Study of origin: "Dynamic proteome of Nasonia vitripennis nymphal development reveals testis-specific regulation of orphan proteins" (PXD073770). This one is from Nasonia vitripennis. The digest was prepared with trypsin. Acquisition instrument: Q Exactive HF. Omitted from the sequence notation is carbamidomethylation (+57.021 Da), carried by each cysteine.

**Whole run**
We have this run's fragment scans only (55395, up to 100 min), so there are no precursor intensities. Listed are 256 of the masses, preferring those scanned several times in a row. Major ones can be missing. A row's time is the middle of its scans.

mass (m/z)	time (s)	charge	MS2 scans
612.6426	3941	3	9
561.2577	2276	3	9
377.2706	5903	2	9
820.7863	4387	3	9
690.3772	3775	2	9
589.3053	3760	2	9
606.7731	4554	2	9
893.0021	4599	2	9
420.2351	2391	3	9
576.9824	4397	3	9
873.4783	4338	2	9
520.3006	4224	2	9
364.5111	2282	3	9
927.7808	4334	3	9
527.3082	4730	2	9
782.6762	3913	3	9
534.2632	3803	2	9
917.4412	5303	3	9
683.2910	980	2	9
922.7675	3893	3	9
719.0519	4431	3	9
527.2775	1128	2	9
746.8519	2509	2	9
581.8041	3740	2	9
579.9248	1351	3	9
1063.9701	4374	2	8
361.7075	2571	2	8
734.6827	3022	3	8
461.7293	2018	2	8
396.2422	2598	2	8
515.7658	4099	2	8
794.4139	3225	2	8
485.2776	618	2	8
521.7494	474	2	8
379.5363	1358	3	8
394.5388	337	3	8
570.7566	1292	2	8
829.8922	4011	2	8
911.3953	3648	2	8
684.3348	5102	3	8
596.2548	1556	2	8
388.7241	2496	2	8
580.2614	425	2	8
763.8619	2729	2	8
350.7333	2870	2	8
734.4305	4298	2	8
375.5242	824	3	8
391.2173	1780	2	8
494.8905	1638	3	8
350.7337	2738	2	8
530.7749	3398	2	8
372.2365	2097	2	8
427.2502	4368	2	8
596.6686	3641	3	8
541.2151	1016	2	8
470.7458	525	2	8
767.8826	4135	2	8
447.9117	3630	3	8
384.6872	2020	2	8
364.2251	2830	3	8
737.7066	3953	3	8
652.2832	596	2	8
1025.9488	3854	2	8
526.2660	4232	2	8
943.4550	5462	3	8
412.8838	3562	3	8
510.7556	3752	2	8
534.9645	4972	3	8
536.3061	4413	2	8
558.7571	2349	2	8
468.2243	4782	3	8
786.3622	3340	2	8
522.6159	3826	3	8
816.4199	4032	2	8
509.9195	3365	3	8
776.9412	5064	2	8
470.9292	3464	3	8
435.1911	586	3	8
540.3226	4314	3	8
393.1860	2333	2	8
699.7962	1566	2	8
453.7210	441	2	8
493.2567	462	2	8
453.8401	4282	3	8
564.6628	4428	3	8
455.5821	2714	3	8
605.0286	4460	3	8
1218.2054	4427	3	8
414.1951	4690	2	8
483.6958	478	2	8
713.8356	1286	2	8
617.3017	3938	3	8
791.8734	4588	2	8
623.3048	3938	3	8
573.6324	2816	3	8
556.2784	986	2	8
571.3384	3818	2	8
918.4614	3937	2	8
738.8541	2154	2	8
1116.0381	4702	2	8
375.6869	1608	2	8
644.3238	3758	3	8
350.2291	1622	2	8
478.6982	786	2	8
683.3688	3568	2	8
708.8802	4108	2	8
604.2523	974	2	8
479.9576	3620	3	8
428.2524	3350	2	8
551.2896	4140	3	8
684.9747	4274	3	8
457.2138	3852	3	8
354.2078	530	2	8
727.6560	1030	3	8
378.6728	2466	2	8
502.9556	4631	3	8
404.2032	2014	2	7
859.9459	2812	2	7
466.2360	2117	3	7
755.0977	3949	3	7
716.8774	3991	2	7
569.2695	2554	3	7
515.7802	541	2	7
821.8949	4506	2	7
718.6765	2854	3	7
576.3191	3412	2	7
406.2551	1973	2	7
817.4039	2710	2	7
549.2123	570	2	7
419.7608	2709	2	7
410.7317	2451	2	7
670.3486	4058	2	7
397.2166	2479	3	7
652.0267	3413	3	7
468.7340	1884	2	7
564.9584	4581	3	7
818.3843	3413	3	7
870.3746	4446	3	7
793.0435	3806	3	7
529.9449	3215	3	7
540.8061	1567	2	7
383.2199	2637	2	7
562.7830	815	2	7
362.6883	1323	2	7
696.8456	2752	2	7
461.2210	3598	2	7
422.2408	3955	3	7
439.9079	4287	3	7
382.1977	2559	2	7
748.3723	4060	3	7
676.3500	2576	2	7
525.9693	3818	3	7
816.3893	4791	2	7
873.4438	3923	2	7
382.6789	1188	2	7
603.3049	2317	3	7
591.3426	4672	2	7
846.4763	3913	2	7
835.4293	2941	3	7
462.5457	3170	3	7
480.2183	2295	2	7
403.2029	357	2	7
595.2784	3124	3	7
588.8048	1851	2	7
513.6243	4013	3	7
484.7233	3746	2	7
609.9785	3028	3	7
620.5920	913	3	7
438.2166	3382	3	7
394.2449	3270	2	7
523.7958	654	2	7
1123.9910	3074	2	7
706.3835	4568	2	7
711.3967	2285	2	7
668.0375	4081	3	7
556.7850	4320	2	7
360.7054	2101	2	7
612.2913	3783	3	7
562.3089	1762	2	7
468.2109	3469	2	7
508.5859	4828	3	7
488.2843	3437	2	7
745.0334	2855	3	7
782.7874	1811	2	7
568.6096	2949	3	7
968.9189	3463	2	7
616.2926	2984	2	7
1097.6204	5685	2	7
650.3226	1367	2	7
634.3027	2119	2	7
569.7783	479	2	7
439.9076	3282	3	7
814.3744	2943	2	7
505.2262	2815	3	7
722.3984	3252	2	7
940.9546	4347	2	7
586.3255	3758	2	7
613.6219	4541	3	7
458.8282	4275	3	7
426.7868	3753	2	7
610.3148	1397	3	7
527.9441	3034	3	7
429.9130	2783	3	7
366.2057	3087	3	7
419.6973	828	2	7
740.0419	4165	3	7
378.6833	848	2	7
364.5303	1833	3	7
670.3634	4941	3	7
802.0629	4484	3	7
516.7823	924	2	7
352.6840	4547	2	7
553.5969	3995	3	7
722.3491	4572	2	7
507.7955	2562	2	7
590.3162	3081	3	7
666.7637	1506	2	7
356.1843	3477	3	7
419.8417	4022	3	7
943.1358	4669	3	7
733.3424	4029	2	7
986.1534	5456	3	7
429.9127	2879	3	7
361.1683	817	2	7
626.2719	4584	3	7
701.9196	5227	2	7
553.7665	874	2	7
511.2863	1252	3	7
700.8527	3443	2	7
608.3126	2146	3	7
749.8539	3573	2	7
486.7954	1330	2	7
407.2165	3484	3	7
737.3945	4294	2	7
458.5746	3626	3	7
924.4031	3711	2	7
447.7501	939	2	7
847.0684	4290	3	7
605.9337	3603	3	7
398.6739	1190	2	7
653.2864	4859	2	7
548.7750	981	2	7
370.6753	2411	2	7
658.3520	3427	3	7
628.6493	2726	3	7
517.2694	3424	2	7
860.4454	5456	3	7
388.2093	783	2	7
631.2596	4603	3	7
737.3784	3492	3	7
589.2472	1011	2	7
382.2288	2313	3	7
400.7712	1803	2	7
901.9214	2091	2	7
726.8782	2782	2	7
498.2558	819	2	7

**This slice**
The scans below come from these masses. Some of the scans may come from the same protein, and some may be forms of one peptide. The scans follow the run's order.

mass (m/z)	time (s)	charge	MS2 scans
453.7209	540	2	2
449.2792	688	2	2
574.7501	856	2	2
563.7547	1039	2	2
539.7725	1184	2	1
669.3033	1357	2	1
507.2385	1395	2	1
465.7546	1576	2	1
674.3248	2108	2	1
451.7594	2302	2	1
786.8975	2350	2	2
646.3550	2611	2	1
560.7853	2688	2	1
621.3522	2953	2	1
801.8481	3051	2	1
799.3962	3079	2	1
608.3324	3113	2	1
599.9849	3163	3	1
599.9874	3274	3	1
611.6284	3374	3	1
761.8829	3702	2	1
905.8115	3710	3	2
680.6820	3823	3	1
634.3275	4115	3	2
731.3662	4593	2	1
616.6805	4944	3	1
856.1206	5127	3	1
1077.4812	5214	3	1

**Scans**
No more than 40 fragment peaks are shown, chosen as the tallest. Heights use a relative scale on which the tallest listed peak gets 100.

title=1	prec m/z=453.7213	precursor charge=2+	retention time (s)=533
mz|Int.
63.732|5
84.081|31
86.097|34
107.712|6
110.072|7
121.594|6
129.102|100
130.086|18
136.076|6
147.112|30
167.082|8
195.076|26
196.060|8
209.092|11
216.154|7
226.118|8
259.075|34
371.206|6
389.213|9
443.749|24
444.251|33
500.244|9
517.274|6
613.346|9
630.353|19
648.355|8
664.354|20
Fragment ions:
84.081 K-17 immonium
86.097 L/I immonium
129.102 y1-18
130.086 y1-17
147.112 y1
259.075 b2-18
371.206 y3-18
389.213 y3
500.244 y4-17
517.274 y4
630.353 y5
First choice: EM[+15.9949]LQQNK
Certainty: probable, 90%
Also possible: nothing close

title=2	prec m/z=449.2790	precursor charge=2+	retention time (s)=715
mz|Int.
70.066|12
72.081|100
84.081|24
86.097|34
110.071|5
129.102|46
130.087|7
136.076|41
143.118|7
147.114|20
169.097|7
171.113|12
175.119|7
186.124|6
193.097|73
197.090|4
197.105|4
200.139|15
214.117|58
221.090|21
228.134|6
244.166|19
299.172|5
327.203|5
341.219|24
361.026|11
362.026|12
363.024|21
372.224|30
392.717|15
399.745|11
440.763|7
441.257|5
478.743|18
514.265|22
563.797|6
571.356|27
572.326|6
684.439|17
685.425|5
Fragment ions:
70.066 P immonium
72.081 V immonium
84.081 K-17 immonium
86.097 L/I immonium
129.102 y1-18
130.087 y1-17
147.114 y1
186.124 a2
197.090 b2-17
200.139 AK internal
214.117 b2
228.134 NI internal
299.172 NIA internal
327.203 b3
372.224 y3
399.745 y7^2
440.763 precursor-17^2
571.356 y5
684.439 y6
First choice: VNIAKPQK
Certainty: confident, 99%
Also possible: nothing close

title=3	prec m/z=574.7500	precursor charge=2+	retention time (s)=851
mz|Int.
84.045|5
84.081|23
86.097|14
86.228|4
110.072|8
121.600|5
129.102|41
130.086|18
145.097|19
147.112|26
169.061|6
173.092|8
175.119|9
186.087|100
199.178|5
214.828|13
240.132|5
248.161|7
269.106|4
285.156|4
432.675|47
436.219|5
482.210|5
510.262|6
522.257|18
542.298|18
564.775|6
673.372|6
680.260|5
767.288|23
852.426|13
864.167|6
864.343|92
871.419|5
Fragment ions:
169.061 b2-17
175.119 y1
186.087 b2
285.156 b3
432.675 y7^2
482.210 y8^2
680.260 y5
767.288 y6
864.343 y7
First choice: ANVPSCNCAR
Certainty: confident, 99%
Also possible: nothing close

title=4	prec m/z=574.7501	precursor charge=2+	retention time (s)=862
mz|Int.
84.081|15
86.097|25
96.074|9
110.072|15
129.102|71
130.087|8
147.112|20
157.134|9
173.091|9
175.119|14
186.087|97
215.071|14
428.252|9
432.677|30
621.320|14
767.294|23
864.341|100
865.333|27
The same precursor as scan 3 and at about the same time. Shared peaks include that scan's b2, y1, y6, y7 and y7^2.
Fragment ions:
175.119 y1
186.087 b2
432.677 y7^2
767.294 y6
864.341 y7
First choice: ANVPSCNCAR
Certainty: probable, 90%
Also possible: nothing close

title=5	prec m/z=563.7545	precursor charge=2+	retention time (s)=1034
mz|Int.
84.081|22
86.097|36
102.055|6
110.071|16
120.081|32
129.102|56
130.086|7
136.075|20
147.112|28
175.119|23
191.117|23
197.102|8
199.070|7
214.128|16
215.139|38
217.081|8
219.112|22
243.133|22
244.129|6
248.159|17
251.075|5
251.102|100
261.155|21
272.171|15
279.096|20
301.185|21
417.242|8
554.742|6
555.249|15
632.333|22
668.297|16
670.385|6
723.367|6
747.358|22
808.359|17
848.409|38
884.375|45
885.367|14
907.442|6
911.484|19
Fragment ions:
84.081 K-17 immonium
129.102 y1-18
130.086 y1-17
136.075 Y immonium
147.112 y1
244.129 y2-17
251.102 a2
261.155 y2
279.096 b2
417.242 y4
554.742 precursor-18^2
632.333 y6
747.358 y7
848.409 y8
First choice: DYTDSQGVNK
Certainty: confident, 99%
Also possible: nothing close

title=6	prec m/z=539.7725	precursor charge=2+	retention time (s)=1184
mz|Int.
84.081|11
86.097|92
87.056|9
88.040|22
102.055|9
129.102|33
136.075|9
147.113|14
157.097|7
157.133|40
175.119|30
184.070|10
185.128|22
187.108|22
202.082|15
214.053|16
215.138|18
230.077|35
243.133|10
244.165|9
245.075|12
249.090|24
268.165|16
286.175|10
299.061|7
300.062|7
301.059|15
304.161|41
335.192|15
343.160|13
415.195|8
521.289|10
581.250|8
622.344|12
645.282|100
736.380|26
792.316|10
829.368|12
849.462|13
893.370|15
Fragment ions:
84.081 K-17 immonium
86.097 L/I immonium
87.056 a1
88.040 D immonium
129.102 y1-18
147.113 y1
187.108 SV internal
202.082 a2
230.077 b2
335.192 y3
343.160 b3
521.289 y5
622.344 y6
645.282 b6
736.380 y7
849.462 y8
First choice: NDLNTSVTSK
Certainty: confident, 99%
Also possible: nothing close

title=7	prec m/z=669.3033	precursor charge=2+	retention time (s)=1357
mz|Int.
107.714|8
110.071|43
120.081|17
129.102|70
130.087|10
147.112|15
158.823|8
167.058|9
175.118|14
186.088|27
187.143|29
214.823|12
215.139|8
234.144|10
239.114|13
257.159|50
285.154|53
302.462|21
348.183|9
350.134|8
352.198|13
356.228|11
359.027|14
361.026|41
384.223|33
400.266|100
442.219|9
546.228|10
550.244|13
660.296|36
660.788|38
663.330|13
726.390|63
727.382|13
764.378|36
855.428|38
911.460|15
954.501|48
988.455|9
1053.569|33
Fragment ions:
110.071 H immonium
120.081 F immonium
129.102 y1-18
130.087 y1-17
147.112 y1
234.144 y2
348.183 y3
350.134 b3
352.198 HTI internal
442.219 y8-18^2
550.244 y5
660.296 precursor-18^2
660.788 precursor-17^2
663.330 y6
764.378 y7
988.455 y9
First choice: SDFSHTISDNSK
Certainty: confident, 99%
Also possible: nothing close
Looks chimeric with: AGGVVVEPNDPRK, 2+, precursor 669.36. Ions: b3 186.088, b4 285.154, b5 384.223, y3 400.266, y6 726.390, y7 855.428, y8 954.501, y9 1053.569

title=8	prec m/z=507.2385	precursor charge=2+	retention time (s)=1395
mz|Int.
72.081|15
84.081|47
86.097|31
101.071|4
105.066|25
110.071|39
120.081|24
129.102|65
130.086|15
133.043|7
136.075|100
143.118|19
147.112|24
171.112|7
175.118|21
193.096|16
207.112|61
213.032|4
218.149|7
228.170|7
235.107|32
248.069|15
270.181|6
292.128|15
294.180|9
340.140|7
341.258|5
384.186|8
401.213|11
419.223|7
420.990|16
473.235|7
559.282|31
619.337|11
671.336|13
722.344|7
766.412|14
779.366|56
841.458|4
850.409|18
Fragment ions:
136.075 Y immonium
175.118 y1
207.112 a2
235.107 b2
292.128 b3
384.186 y3-17
401.213 y3
559.282 y5
722.344 y6
779.366 y7
850.409 y8
First choice: YAGYGTPER
Certainty: confident, 99%
Also possible: nothing close

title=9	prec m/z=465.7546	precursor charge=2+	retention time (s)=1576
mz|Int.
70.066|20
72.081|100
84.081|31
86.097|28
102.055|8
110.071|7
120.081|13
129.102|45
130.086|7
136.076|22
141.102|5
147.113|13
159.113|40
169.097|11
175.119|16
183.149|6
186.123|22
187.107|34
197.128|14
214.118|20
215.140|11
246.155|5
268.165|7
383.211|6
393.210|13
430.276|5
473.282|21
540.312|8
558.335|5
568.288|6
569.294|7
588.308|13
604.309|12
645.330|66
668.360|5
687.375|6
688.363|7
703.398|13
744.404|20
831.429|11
Fragment ions:
72.081 V immonium
86.097 L/I immonium
159.113 a2
169.097 b2-18
175.119 y1
187.107 b2
268.165 b3-18
473.282 y4
588.308 y5
645.330 y6
744.404 y7
831.429 y8
First choice: VSVGDGQIR
Certainty: confident, 99%
Also possible: nothing close

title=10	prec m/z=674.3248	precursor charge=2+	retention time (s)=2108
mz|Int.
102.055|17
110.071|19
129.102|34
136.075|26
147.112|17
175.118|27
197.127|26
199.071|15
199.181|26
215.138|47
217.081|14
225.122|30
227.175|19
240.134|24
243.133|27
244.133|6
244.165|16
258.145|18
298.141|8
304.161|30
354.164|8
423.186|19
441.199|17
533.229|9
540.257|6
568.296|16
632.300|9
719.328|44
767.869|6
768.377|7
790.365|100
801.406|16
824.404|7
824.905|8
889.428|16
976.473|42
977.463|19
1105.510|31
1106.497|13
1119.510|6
Fragment ions:
102.055 a1
175.118 y1
199.071 ES-18 internal
215.138 a2
217.081 ES internal
225.122 b2-18
240.134 SVA-18 internal
243.133 b2
258.145 SVA internal
304.161 y2
354.164 b3-18
441.199 b4-18
533.229 y4
540.257 b5-18
632.300 y5
719.328 y6
790.365 y7
889.428 y8
976.473 y9
1105.510 y10
First choice: ELESVASVNDER
Certainty: confident, 99%
Also possible: nothing close

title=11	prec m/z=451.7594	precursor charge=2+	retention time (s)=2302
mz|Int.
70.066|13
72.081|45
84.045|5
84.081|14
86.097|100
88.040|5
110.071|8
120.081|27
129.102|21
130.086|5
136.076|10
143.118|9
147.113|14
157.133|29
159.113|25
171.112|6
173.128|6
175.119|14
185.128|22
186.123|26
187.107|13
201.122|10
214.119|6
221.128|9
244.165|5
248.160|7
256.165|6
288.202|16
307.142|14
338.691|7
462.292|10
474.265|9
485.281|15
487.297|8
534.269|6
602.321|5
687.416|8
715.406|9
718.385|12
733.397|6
Fragment ions:
84.081 K-17 immonium
86.097 L/I immonium
129.102 y1-18
130.086 y1-17
147.113 y1
157.133 a2
185.128 b2
256.165 b3
307.142 y2
534.269 y4
718.385 y6
First choice: IAAINICK
Certainty: confident, 99%
Also possible: nothing close

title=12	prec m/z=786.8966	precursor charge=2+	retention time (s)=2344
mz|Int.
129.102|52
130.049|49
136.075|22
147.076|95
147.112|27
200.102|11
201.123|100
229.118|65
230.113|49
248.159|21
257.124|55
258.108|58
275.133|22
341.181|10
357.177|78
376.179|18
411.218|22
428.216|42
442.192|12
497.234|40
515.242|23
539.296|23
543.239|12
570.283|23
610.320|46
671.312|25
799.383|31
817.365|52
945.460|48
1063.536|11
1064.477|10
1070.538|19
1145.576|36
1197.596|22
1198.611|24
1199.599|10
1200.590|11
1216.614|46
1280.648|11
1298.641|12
Fragment ions:
130.049 y1-17
147.076 y1
200.102 QA internal
201.123 a2
229.118 b2
230.113 TQ internal
257.124 y2-18
258.108 y2-17
275.133 y2
341.181 KPD internal
357.177 b3
376.179 y3
428.216 b4
442.192 PDTQ internal
497.234 b5-18
515.242 b5
543.239 PDTQT internal
610.320 b6-18
817.365 y7
945.460 y8
1145.576 y10
1197.596 b11
1198.611 y11-18
1199.599 y11-17
1216.614 y11
1280.648 b12-18
1298.641 b12
First choice: DLQASIKPDTQTQQ
Certainty: confident, 99%
Also possible: nothing close

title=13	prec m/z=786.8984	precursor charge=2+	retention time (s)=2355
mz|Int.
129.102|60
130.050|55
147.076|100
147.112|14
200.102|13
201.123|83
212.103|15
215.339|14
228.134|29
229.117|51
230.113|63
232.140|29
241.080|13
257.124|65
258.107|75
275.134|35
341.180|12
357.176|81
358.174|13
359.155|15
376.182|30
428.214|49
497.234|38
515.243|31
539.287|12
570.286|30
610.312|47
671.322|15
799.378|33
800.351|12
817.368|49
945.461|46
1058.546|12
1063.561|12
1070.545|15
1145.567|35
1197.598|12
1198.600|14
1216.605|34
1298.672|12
The same precursor as scan 12 and at about the same time. The peaks in common include that scan's b11, y1, y2, y3, y7, y8, y10 and y11.
Fragment ions:
130.050 y1-17
147.076 y1
200.102 QA internal
201.123 a2
212.103 TQ-18 internal
229.117 b2
230.113 TQ internal
257.124 y2-18
258.107 y2-17
275.134 y2
341.180 KPD internal
357.176 b3
358.174 y3-18
359.155 y3-17
376.182 y3
428.214 b4
497.234 b5-18
515.243 b5
610.312 b6-18
817.368 y7
945.461 y8
1058.546 y9
1145.567 y10
1197.598 b11
1198.600 y11-18
1216.605 y11
First choice: DLQASIKPDTQTQQ
Certainty: confident, 99%
Also possible: nothing close

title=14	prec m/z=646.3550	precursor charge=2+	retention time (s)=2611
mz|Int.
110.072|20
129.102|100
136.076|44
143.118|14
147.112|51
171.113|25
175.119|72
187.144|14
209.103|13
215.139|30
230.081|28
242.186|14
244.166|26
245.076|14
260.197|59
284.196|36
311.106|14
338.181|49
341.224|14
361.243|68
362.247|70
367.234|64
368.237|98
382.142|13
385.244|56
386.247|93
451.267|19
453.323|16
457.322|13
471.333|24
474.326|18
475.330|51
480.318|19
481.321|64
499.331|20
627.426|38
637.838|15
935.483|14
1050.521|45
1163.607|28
Fragment ions:
136.076 Y immonium
175.119 y1
242.186 b2
637.838 precursor-17^2
1050.521 y8
1163.607 y9
First choice: KLDENLYQLR
Certainty: probable, 90%
Also possible: nothing close

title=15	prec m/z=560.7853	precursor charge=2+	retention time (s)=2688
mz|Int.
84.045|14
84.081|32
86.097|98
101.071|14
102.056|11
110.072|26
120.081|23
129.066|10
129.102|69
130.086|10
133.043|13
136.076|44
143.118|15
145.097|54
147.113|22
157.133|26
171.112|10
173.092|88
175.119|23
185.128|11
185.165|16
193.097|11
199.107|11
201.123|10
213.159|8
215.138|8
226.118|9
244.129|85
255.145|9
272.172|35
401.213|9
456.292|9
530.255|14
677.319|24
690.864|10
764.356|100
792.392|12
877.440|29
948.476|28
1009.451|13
Fragment ions:
84.045 E-18 immonium
86.097 L/I immonium
102.056 E immonium
120.081 F immonium
145.097 a2
157.133 AI-28 internal
173.092 b2
175.119 y1
185.128 AI internal
201.123 IS internal
226.118 b3-18
244.129 b3
255.145 y2-17
272.172 y2
401.213 y3
530.255 y4
677.319 y5
764.356 y6
877.440 y7
948.476 y8
First choice: TAAISFEEPR
Certainty: confident, 99%
Also possible: nothing close

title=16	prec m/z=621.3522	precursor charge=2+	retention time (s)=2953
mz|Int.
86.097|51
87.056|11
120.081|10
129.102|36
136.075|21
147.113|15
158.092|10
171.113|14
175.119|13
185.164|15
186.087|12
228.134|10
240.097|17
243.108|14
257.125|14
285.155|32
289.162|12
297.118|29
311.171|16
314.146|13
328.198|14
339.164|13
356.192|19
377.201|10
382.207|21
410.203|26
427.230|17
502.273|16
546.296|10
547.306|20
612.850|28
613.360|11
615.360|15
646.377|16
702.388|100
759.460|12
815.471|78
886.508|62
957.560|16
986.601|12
Fragment ions:
86.097 L/I immonium
87.056 N immonium
158.092 y1-17
171.113 b2
175.119 y1
186.087 NA internal
228.134 LN internal
243.108 GNA internal
285.155 b3
289.162 y2
314.146 GNAA internal
328.198 a4
339.164 b4-17
356.192 b4
410.203 b5-17
427.230 b5
502.273 y4
615.360 y5
702.388 y6
815.471 y7
886.508 y8
First choice: LGNAAISLNVNR
Certainty: confident, 99%
Also possible: nothing close
Looks chimeric with: QQVQIVGLTEK, 2+, precursor 621.86. Ions: y1 147.113, b2 257.125, y3 377.201, y5 547.306, y6 646.377, y7 759.460

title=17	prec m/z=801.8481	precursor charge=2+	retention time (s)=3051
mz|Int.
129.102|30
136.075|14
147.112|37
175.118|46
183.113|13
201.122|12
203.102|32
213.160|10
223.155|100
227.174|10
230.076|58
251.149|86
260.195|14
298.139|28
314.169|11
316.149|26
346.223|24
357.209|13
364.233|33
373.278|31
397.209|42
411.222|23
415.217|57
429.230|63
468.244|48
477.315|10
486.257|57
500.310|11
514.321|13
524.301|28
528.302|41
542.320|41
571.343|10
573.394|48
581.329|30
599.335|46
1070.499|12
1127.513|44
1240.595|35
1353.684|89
Fragment ions:
175.118 y1
230.076 b2
First choice: DNLSNNM[+15.9949]M[+15.9949]ESFLR
Certainty: possible, 60%
Also possible: nothing close
Looks chimeric with: HIILGSFSSASEEVK, 2+, precursor 802.42. Ions: y1 147.112, b2 251.149, b3 364.233, b4 477.315, y10 1070.499, y13 1353.684

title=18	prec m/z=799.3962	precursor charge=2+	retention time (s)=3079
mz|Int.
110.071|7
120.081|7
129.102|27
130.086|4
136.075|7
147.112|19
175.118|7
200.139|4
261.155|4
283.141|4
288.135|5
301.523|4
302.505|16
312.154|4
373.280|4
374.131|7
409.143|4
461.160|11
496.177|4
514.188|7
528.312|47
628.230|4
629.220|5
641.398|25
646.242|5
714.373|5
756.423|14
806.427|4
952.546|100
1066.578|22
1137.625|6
Fragment ions:
129.102 y1-18
130.086 y1-17
147.112 y1
283.141 ANP internal
312.154 PVD internal
374.131 b5
461.160 b6
514.188 b7-18
528.312 y5
628.230 b8-18
629.220 b8-17
641.398 y6
646.242 b8
756.423 y7
952.546 y9
1066.578 y10
1137.625 y11
First choice: DSGGGSANPVDLPNAVK
Certainty: confident, 99%
Also possible: nothing close

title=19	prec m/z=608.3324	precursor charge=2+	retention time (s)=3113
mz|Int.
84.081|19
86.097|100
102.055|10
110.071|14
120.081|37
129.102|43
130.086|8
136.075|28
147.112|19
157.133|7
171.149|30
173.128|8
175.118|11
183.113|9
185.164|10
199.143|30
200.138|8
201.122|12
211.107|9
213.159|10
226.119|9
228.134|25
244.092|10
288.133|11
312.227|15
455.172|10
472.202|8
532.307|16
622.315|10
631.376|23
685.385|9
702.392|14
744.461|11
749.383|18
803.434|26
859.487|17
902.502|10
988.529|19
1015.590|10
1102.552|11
Fragment ions:
84.081 K-17 immonium
86.097 L/I immonium
102.055 E immonium
129.102 y1-18
130.086 y1-17
147.112 y1
185.164 IV-28 internal
200.138 a2
201.122 y2-17
211.107 b2-17
213.159 IV internal
228.134 b2
244.092 NE internal
455.172 b4-17
472.202 b4
532.307 y5
631.376 y6
744.461 y7
859.487 y8
988.529 y9
First choice: INEDIVSNIAK
Certainty: confident, 99%
Also possible: nothing close

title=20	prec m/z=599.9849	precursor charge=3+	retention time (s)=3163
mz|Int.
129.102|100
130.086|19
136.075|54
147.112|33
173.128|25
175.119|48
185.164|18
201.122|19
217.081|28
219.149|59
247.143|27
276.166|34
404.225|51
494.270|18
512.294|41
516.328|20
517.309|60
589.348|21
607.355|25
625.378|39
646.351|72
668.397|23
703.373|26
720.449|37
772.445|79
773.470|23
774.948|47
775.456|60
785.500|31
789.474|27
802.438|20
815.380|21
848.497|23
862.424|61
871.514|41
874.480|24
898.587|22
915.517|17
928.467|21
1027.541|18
Fragment ions:
175.119 y1
276.166 y2
404.225 y3
494.270 b5
517.309 y4
589.348 b6-18
607.355 b6
646.351 y5
862.424 y7
First choice: VAVHSLLSESEELQTR
Certainty: confident, 99%
Also possible: nothing close

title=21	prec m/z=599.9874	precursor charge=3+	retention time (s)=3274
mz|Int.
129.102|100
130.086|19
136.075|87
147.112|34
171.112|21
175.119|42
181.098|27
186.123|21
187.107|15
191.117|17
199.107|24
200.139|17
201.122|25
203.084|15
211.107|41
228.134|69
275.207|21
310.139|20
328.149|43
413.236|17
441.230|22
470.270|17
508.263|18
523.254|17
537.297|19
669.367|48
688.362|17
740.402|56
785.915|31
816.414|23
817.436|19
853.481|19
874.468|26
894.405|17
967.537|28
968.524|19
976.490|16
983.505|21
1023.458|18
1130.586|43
Fragment ions:
129.102 y1-18
130.086 y1-17
136.075 Y immonium
147.112 y1
171.112 PT-28 internal
181.098 PT-18 internal
199.107 PT internal
200.139 a2
211.107 b2-17
228.134 b2
310.139 PTE-18 internal
328.149 PTE internal
441.230 PTEI internal
470.270 y4
669.367 y6
740.402 y7
785.915 y14^2
853.481 y8
967.537 y9
1130.586 y10
First choice: VQPTEIYNLAAQSHVK
Certainty: confident, 99%
Also possible: nothing close

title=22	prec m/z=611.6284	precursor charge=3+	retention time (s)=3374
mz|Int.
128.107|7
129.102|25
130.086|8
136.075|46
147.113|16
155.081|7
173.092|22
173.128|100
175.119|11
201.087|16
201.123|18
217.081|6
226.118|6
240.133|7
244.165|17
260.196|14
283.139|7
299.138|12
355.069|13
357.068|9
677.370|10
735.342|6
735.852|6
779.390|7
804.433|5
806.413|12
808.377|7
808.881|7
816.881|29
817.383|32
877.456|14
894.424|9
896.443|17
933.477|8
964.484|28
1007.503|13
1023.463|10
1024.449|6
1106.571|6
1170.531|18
Fragment ions:
129.102 y1-18
130.086 y1-17
136.075 Y immonium
147.113 y1
173.128 a2
201.123 b2
260.196 y2
735.342 y12^2
779.390 y6
808.377 y13-17^2
808.881 y13-17^2 13C
816.881 y13^2
817.383 y13^2 13C
894.424 y7
1023.463 y8
1170.531 y9
First choice: SIYGNKFEDENFELK
Certainty: confident, 99%
Also possible: nothing close

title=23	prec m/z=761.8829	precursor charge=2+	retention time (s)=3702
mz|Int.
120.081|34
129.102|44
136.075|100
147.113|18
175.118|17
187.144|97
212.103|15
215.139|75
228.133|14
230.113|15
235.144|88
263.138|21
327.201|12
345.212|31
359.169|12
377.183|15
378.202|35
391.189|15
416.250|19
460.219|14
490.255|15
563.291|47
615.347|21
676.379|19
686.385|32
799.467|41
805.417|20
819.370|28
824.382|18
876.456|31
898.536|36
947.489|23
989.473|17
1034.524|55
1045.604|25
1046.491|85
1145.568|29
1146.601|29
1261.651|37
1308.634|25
Fragment ions:
129.102 y1-18
136.075 Y immonium
147.113 y1
187.144 a2
215.139 b2
228.133 GGL internal
235.144 YV-28 internal
263.138 YV internal
327.201 VGGL internal
378.202 b3
490.255 y4
686.385 b7-18
819.370 y7
989.473 y9
1046.491 y10
1145.568 y11
1308.634 y12
First choice: TIYVGGLAEEVDEK
Certainty: confident, 99%
Also possible: nothing close
Looks chimeric with: FTQTFVLAAQAPTK, 2+, precursor 761.92. Ions: y3 345.212, b3 377.183, y4 416.250, y6 615.347, y8 799.467, y9 898.536, y10 1045.604

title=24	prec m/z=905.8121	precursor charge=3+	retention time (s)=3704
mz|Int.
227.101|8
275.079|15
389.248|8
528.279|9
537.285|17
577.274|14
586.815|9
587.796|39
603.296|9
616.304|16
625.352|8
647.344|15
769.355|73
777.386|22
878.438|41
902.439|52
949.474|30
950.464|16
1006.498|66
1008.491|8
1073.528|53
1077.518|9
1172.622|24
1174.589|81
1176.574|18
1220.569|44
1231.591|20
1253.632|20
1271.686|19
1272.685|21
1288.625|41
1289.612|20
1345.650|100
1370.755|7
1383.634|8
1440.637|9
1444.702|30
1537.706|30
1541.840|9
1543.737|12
Fragment ions:
227.101 PE internal
389.248 y3
528.279 b9-18^2
537.285 b9^2
586.815 b10^2
587.796 y11^2
616.304 y12^2
625.352 PETVVV internal
647.344 b5
777.386 y6
878.438 y7
949.474 y8
1006.498 y9
1077.518 y10
1172.622 b10
1174.589 y11
1231.591 y12
1271.686 b11
1272.685 b11 13C
1288.625 y13
1345.650 y14
1370.755 b12
1444.702 y15
1541.840 b15
First choice: LKQNYPETVVVVGGGPAGATCVETLR
Certainty: confident, 99%
Also possible: nothing close

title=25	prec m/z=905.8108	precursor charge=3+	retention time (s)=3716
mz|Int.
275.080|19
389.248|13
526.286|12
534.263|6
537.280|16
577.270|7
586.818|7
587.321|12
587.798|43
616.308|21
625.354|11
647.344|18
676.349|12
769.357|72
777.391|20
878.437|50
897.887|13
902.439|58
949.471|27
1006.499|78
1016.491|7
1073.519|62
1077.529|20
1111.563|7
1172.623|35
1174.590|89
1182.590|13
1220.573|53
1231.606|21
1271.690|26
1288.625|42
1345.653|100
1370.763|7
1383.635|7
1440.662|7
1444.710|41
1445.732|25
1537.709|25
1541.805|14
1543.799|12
Same precursor as scan 24 and at about the same time. Shared peaks include scan 24's y10, y11, y11^2, y12, y12^2, y13, y14 and y15.
Fragment ions:
389.248 y3
526.286 PETVV internal
534.263 KQNY internal
537.280 b9^2
586.818 b10^2
587.798 y11^2
616.308 y12^2
625.354 PETVVV internal
647.344 b5
777.391 y6
878.437 y7
949.471 y8
1006.499 y9
1077.529 y10
1172.623 b10
1174.590 y11
1231.606 y12
1271.690 b11
1288.625 y13
1345.653 y14
1370.763 b12
1444.710 y15
1541.805 b15
1543.799 y16
First choice: LKQNYPETVVVVGGGPAGATCVETLR
Certainty: confident, 99%
Also possible: nothing close

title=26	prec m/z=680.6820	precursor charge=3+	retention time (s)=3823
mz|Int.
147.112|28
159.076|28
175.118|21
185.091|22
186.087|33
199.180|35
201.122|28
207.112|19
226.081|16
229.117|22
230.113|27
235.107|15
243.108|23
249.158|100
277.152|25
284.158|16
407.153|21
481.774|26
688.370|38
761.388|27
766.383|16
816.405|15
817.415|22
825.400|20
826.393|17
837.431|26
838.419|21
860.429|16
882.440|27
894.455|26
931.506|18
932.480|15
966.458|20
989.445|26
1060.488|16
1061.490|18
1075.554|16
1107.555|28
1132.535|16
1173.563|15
Fragment ions:
147.112 y1
249.158 a2
277.152 b2
761.388 y13^2
816.405 y14-18^2
882.440 y15^2
894.455 y7
1107.555 y9
First choice: YLNQTEAINVDKDLFEK
Certainty: probable, 90%
Also possible: nothing close

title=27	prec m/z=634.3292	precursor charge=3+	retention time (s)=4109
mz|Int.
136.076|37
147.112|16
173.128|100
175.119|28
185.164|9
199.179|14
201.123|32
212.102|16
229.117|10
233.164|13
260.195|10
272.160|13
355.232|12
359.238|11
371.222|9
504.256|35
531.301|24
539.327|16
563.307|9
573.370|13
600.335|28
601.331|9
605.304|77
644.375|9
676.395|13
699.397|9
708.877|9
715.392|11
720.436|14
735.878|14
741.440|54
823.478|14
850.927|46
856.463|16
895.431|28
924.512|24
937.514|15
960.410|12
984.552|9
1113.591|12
Fragment ions:
173.128 a2
175.119 y1
201.123 b2
229.117 EV internal
371.222 y6^2
531.301 y4
735.878 y12^2
741.440 y6
850.927 y14^2
856.463 y7
984.552 y8
1113.591 y9
First choice: SLTEEEVEKDPIGWIR
Certainty: confident, 99%
Also possible: nothing close

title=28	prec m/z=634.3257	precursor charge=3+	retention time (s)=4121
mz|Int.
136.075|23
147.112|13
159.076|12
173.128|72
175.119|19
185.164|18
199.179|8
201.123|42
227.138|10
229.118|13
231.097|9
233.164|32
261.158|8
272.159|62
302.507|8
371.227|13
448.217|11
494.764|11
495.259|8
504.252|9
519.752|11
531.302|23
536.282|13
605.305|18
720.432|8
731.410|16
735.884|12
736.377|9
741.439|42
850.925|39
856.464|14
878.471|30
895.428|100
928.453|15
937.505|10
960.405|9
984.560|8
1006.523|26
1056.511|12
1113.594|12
The same precursor as scan 27 and at about the same time. Shared peaks include scan 27's y4, y6, y6^2, y7, y8, y9, y12^2 and y14^2.
Fragment ions:
173.128 a2
175.119 y1
201.123 b2
371.227 y6^2
531.302 y4
735.884 y12^2
741.439 y6
850.925 y14^2
856.464 y7
984.560 y8
1113.594 y9
First choice: SLTEEEVEKDPIGWIR
Certainty: confident, 99%
Also possible: nothing close

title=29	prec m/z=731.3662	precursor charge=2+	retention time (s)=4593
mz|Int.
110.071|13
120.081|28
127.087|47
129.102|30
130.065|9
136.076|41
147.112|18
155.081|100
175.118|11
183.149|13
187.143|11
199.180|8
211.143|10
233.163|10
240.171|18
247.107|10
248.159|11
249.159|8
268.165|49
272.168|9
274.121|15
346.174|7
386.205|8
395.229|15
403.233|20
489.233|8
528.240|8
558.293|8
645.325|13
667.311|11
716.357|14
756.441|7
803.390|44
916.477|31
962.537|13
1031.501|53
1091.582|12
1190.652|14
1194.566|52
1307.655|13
Fragment ions:
120.081 F immonium
127.087 a2
129.102 y1-18
136.076 Y immonium
147.112 y1
155.081 b2
183.149 PL-28 internal
211.143 PL internal
240.171 a3
248.159 y2
268.165 b3
395.229 y3
489.233 PLYD internal
528.240 b5-18
558.293 y4
645.325 y5
716.357 y6
803.390 y7
916.477 y8
1031.501 y9
1194.566 y10
1307.655 y11
First choice: GPLYDISASYFTK
Certainty: confident, 99%
Also possible: nothing close

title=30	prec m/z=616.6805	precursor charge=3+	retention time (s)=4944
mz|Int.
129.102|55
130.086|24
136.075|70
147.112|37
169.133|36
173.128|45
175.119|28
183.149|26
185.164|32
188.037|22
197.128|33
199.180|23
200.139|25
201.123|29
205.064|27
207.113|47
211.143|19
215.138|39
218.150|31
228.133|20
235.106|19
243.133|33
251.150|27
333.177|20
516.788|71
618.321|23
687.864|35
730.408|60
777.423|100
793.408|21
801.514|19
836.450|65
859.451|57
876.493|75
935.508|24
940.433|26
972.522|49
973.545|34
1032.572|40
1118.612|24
Fragment ions:
129.102 y1-18
130.086 y1-17
147.112 y1
200.139 y2-18
201.123 y2-17
218.150 y2
251.150 b2
333.177 y3
730.408 y7
777.423 b7
859.451 y8
876.493 b8
1118.612 b10
First choice: IHLGLQDVLELGNLDAK
Certainty: confident, 99%
Also possible: nothing close

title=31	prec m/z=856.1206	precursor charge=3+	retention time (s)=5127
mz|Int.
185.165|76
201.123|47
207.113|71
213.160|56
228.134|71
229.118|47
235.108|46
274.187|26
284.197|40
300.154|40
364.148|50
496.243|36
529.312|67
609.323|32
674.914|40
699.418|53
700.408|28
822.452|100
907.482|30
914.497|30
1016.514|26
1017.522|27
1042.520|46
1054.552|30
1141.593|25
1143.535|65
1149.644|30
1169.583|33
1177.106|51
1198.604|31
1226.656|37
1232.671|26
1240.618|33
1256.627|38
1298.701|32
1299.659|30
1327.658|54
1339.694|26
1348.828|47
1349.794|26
Fragment ions:
185.165 a2
213.160 b2
284.197 b3
496.243 y4
609.323 y5
907.482 y8
1016.514 b10
1017.522 b10 13C
1054.552 y9
1141.593 y21^2
1169.583 y10
1177.106 y22^2
1226.656 b12
1240.618 y11
1339.694 y12
First choice: VIAMSSVGRDPIVADFANLLYEGK selected as M+1
Certainty: probable, 90%
Also possible: nothing close

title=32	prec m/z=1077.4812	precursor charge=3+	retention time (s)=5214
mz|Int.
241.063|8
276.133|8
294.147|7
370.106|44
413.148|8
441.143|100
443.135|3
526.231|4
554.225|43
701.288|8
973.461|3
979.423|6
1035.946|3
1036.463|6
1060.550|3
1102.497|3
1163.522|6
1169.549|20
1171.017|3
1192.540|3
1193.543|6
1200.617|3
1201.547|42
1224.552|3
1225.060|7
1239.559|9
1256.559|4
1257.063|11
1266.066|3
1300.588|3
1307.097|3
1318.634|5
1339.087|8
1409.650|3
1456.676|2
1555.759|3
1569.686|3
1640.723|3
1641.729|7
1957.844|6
Fragment ions: no assignments
First choice: no peptide assigned

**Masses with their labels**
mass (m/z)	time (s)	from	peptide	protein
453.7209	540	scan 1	EM[+15.9949]LQQNK	Heat shock protein 83 (A0A7M7J988)
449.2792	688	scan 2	VNIAKPQK	Peptidyl-prolyl cis-trans isomerase E (A0A7M7QMG5)
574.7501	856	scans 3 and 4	ANVPSCNCAR	Rieske domain-containing protein (A0A7M7GCJ6)
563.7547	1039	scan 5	DYTDSQGVNK	Rieske domain-containing protein (A0A7M7GCJ6)
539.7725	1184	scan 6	NDLNTSVTSK	G domain-containing protein (A0A7M7GDC4)
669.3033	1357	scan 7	SDFSHTISDNSK	G domain-containing protein (A0A7M7GDC4)
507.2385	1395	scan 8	YAGYGTPER	Rieske domain-containing protein (A0A7M7GCJ6)
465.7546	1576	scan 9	VSVGDGQIR	Rieske domain-containing protein (A0A7M7GCJ6)
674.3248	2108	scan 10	ELESVASVNDER	G domain-containing protein (A0A7M7GDC4)
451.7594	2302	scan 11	IAAINICK	Rieske domain-containing protein (A0A7M7GCJ6)
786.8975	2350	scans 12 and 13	DLQASIKPDTQTQQ	Rieske domain-containing protein (A0A7M7GCJ6)
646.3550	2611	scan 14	KLDENLYQLR	G domain-containing protein (A0A7M7GDC4)
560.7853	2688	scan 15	TAAISFEEPR	G domain-containing protein (A0A7M7GDC4)
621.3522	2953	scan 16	LGNAAISLNVNR	Rieske domain-containing protein (A0A7M7GCJ6)
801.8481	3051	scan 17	DNLSNNM[+15.9949]M[+15.9949]ESFLR (uncertain)	G domain-containing protein (A0A7M7GDC4), if the peptide is right
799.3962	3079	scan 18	DSGGGSANPVDLPNAVK	G domain-containing protein (A0A7M7GDC4)
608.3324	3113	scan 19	INEDIVSNIAK	G domain-containing protein (A0A7M7GDC4)
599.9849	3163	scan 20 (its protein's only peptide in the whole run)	VAVHSLLSESEELQTR	PPPDE domain-containing protein (A0A7M7M7G4) (rests on one peptide)
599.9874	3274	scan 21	VQPTEIYNLAAQSHVK	GDP-mannose 4,6 dehydratase (A0A7M7G5U9)
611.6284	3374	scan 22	SIYGNKFEDENFELK	Peptidyl-prolyl cis-trans isomerase E (A0A7M7QMG5)
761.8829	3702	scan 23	TIYVGGLAEEVDEK	Peptidyl-prolyl cis-trans isomerase E (A0A7M7QMG5)
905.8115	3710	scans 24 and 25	LKQNYPETVVVVGGGPAGATCVETLR	Rieske domain-containing protein (A0A7M7GCJ6)
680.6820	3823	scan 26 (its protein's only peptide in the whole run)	YLNQTEAINVDKDLFEK	NAD(P)H-hydrate epimerase (A0A7M7LJC4) (rests on one peptide)
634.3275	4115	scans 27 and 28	SLTEEEVEKDPIGWIR	Rieske domain-containing protein (A0A7M7GCJ6)
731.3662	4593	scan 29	GPLYDISASYFTK	G domain-containing protein (A0A7M7GDC4)
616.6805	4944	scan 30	IHLGLQDVLELGNLDAK	GDP-mannose 4,6 dehydratase (A0A7M7G5U9)
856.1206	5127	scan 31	VIAMSSVGRDPIVADFANLLYEGK selected as M+1	Rieske domain-containing protein (A0A7M7GCJ6)
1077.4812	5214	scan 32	unknown	-

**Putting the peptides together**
- Scans 2, 22 and 23: 3 peptides of Peptidyl-prolyl cis-trans isomerase E (A0A7M7QMG5). These scans cover residues 8-21, 80-87 and 206-220 of its 294 residues.
- Scans 3, 4, 5, 8, 9, 11, 12, 13, 16, 24, 25, 27, 28 and 31: 10 peptides of Rieske domain-containing protein (100122812, A0A7M7GCJ6). These scans cover residues 26-35, 133-141, 161-186, 238-249, 291-300, 470-477, 499-507, 529-568 and 573-586 of its 586 residues.
- Scans 6, 7, 10, 14, 15, 18, 19 and 29: 8 peptides of G domain-containing protein (A0A7M7GDC4). These scans cover residues 118-130, 224-233, 296-307, 317-327, 365-374, 999-1010, 1123-1139 and 1298-1307 of its 1913 residues. Scan 17 may belong here too.
- Scans 21 and 30: 2 peptides of GDP-mannose 4,6 dehydratase (100121796, A0A7M7G5U9). These scans cover residues 84-99 and 214-230 of its 356 residues.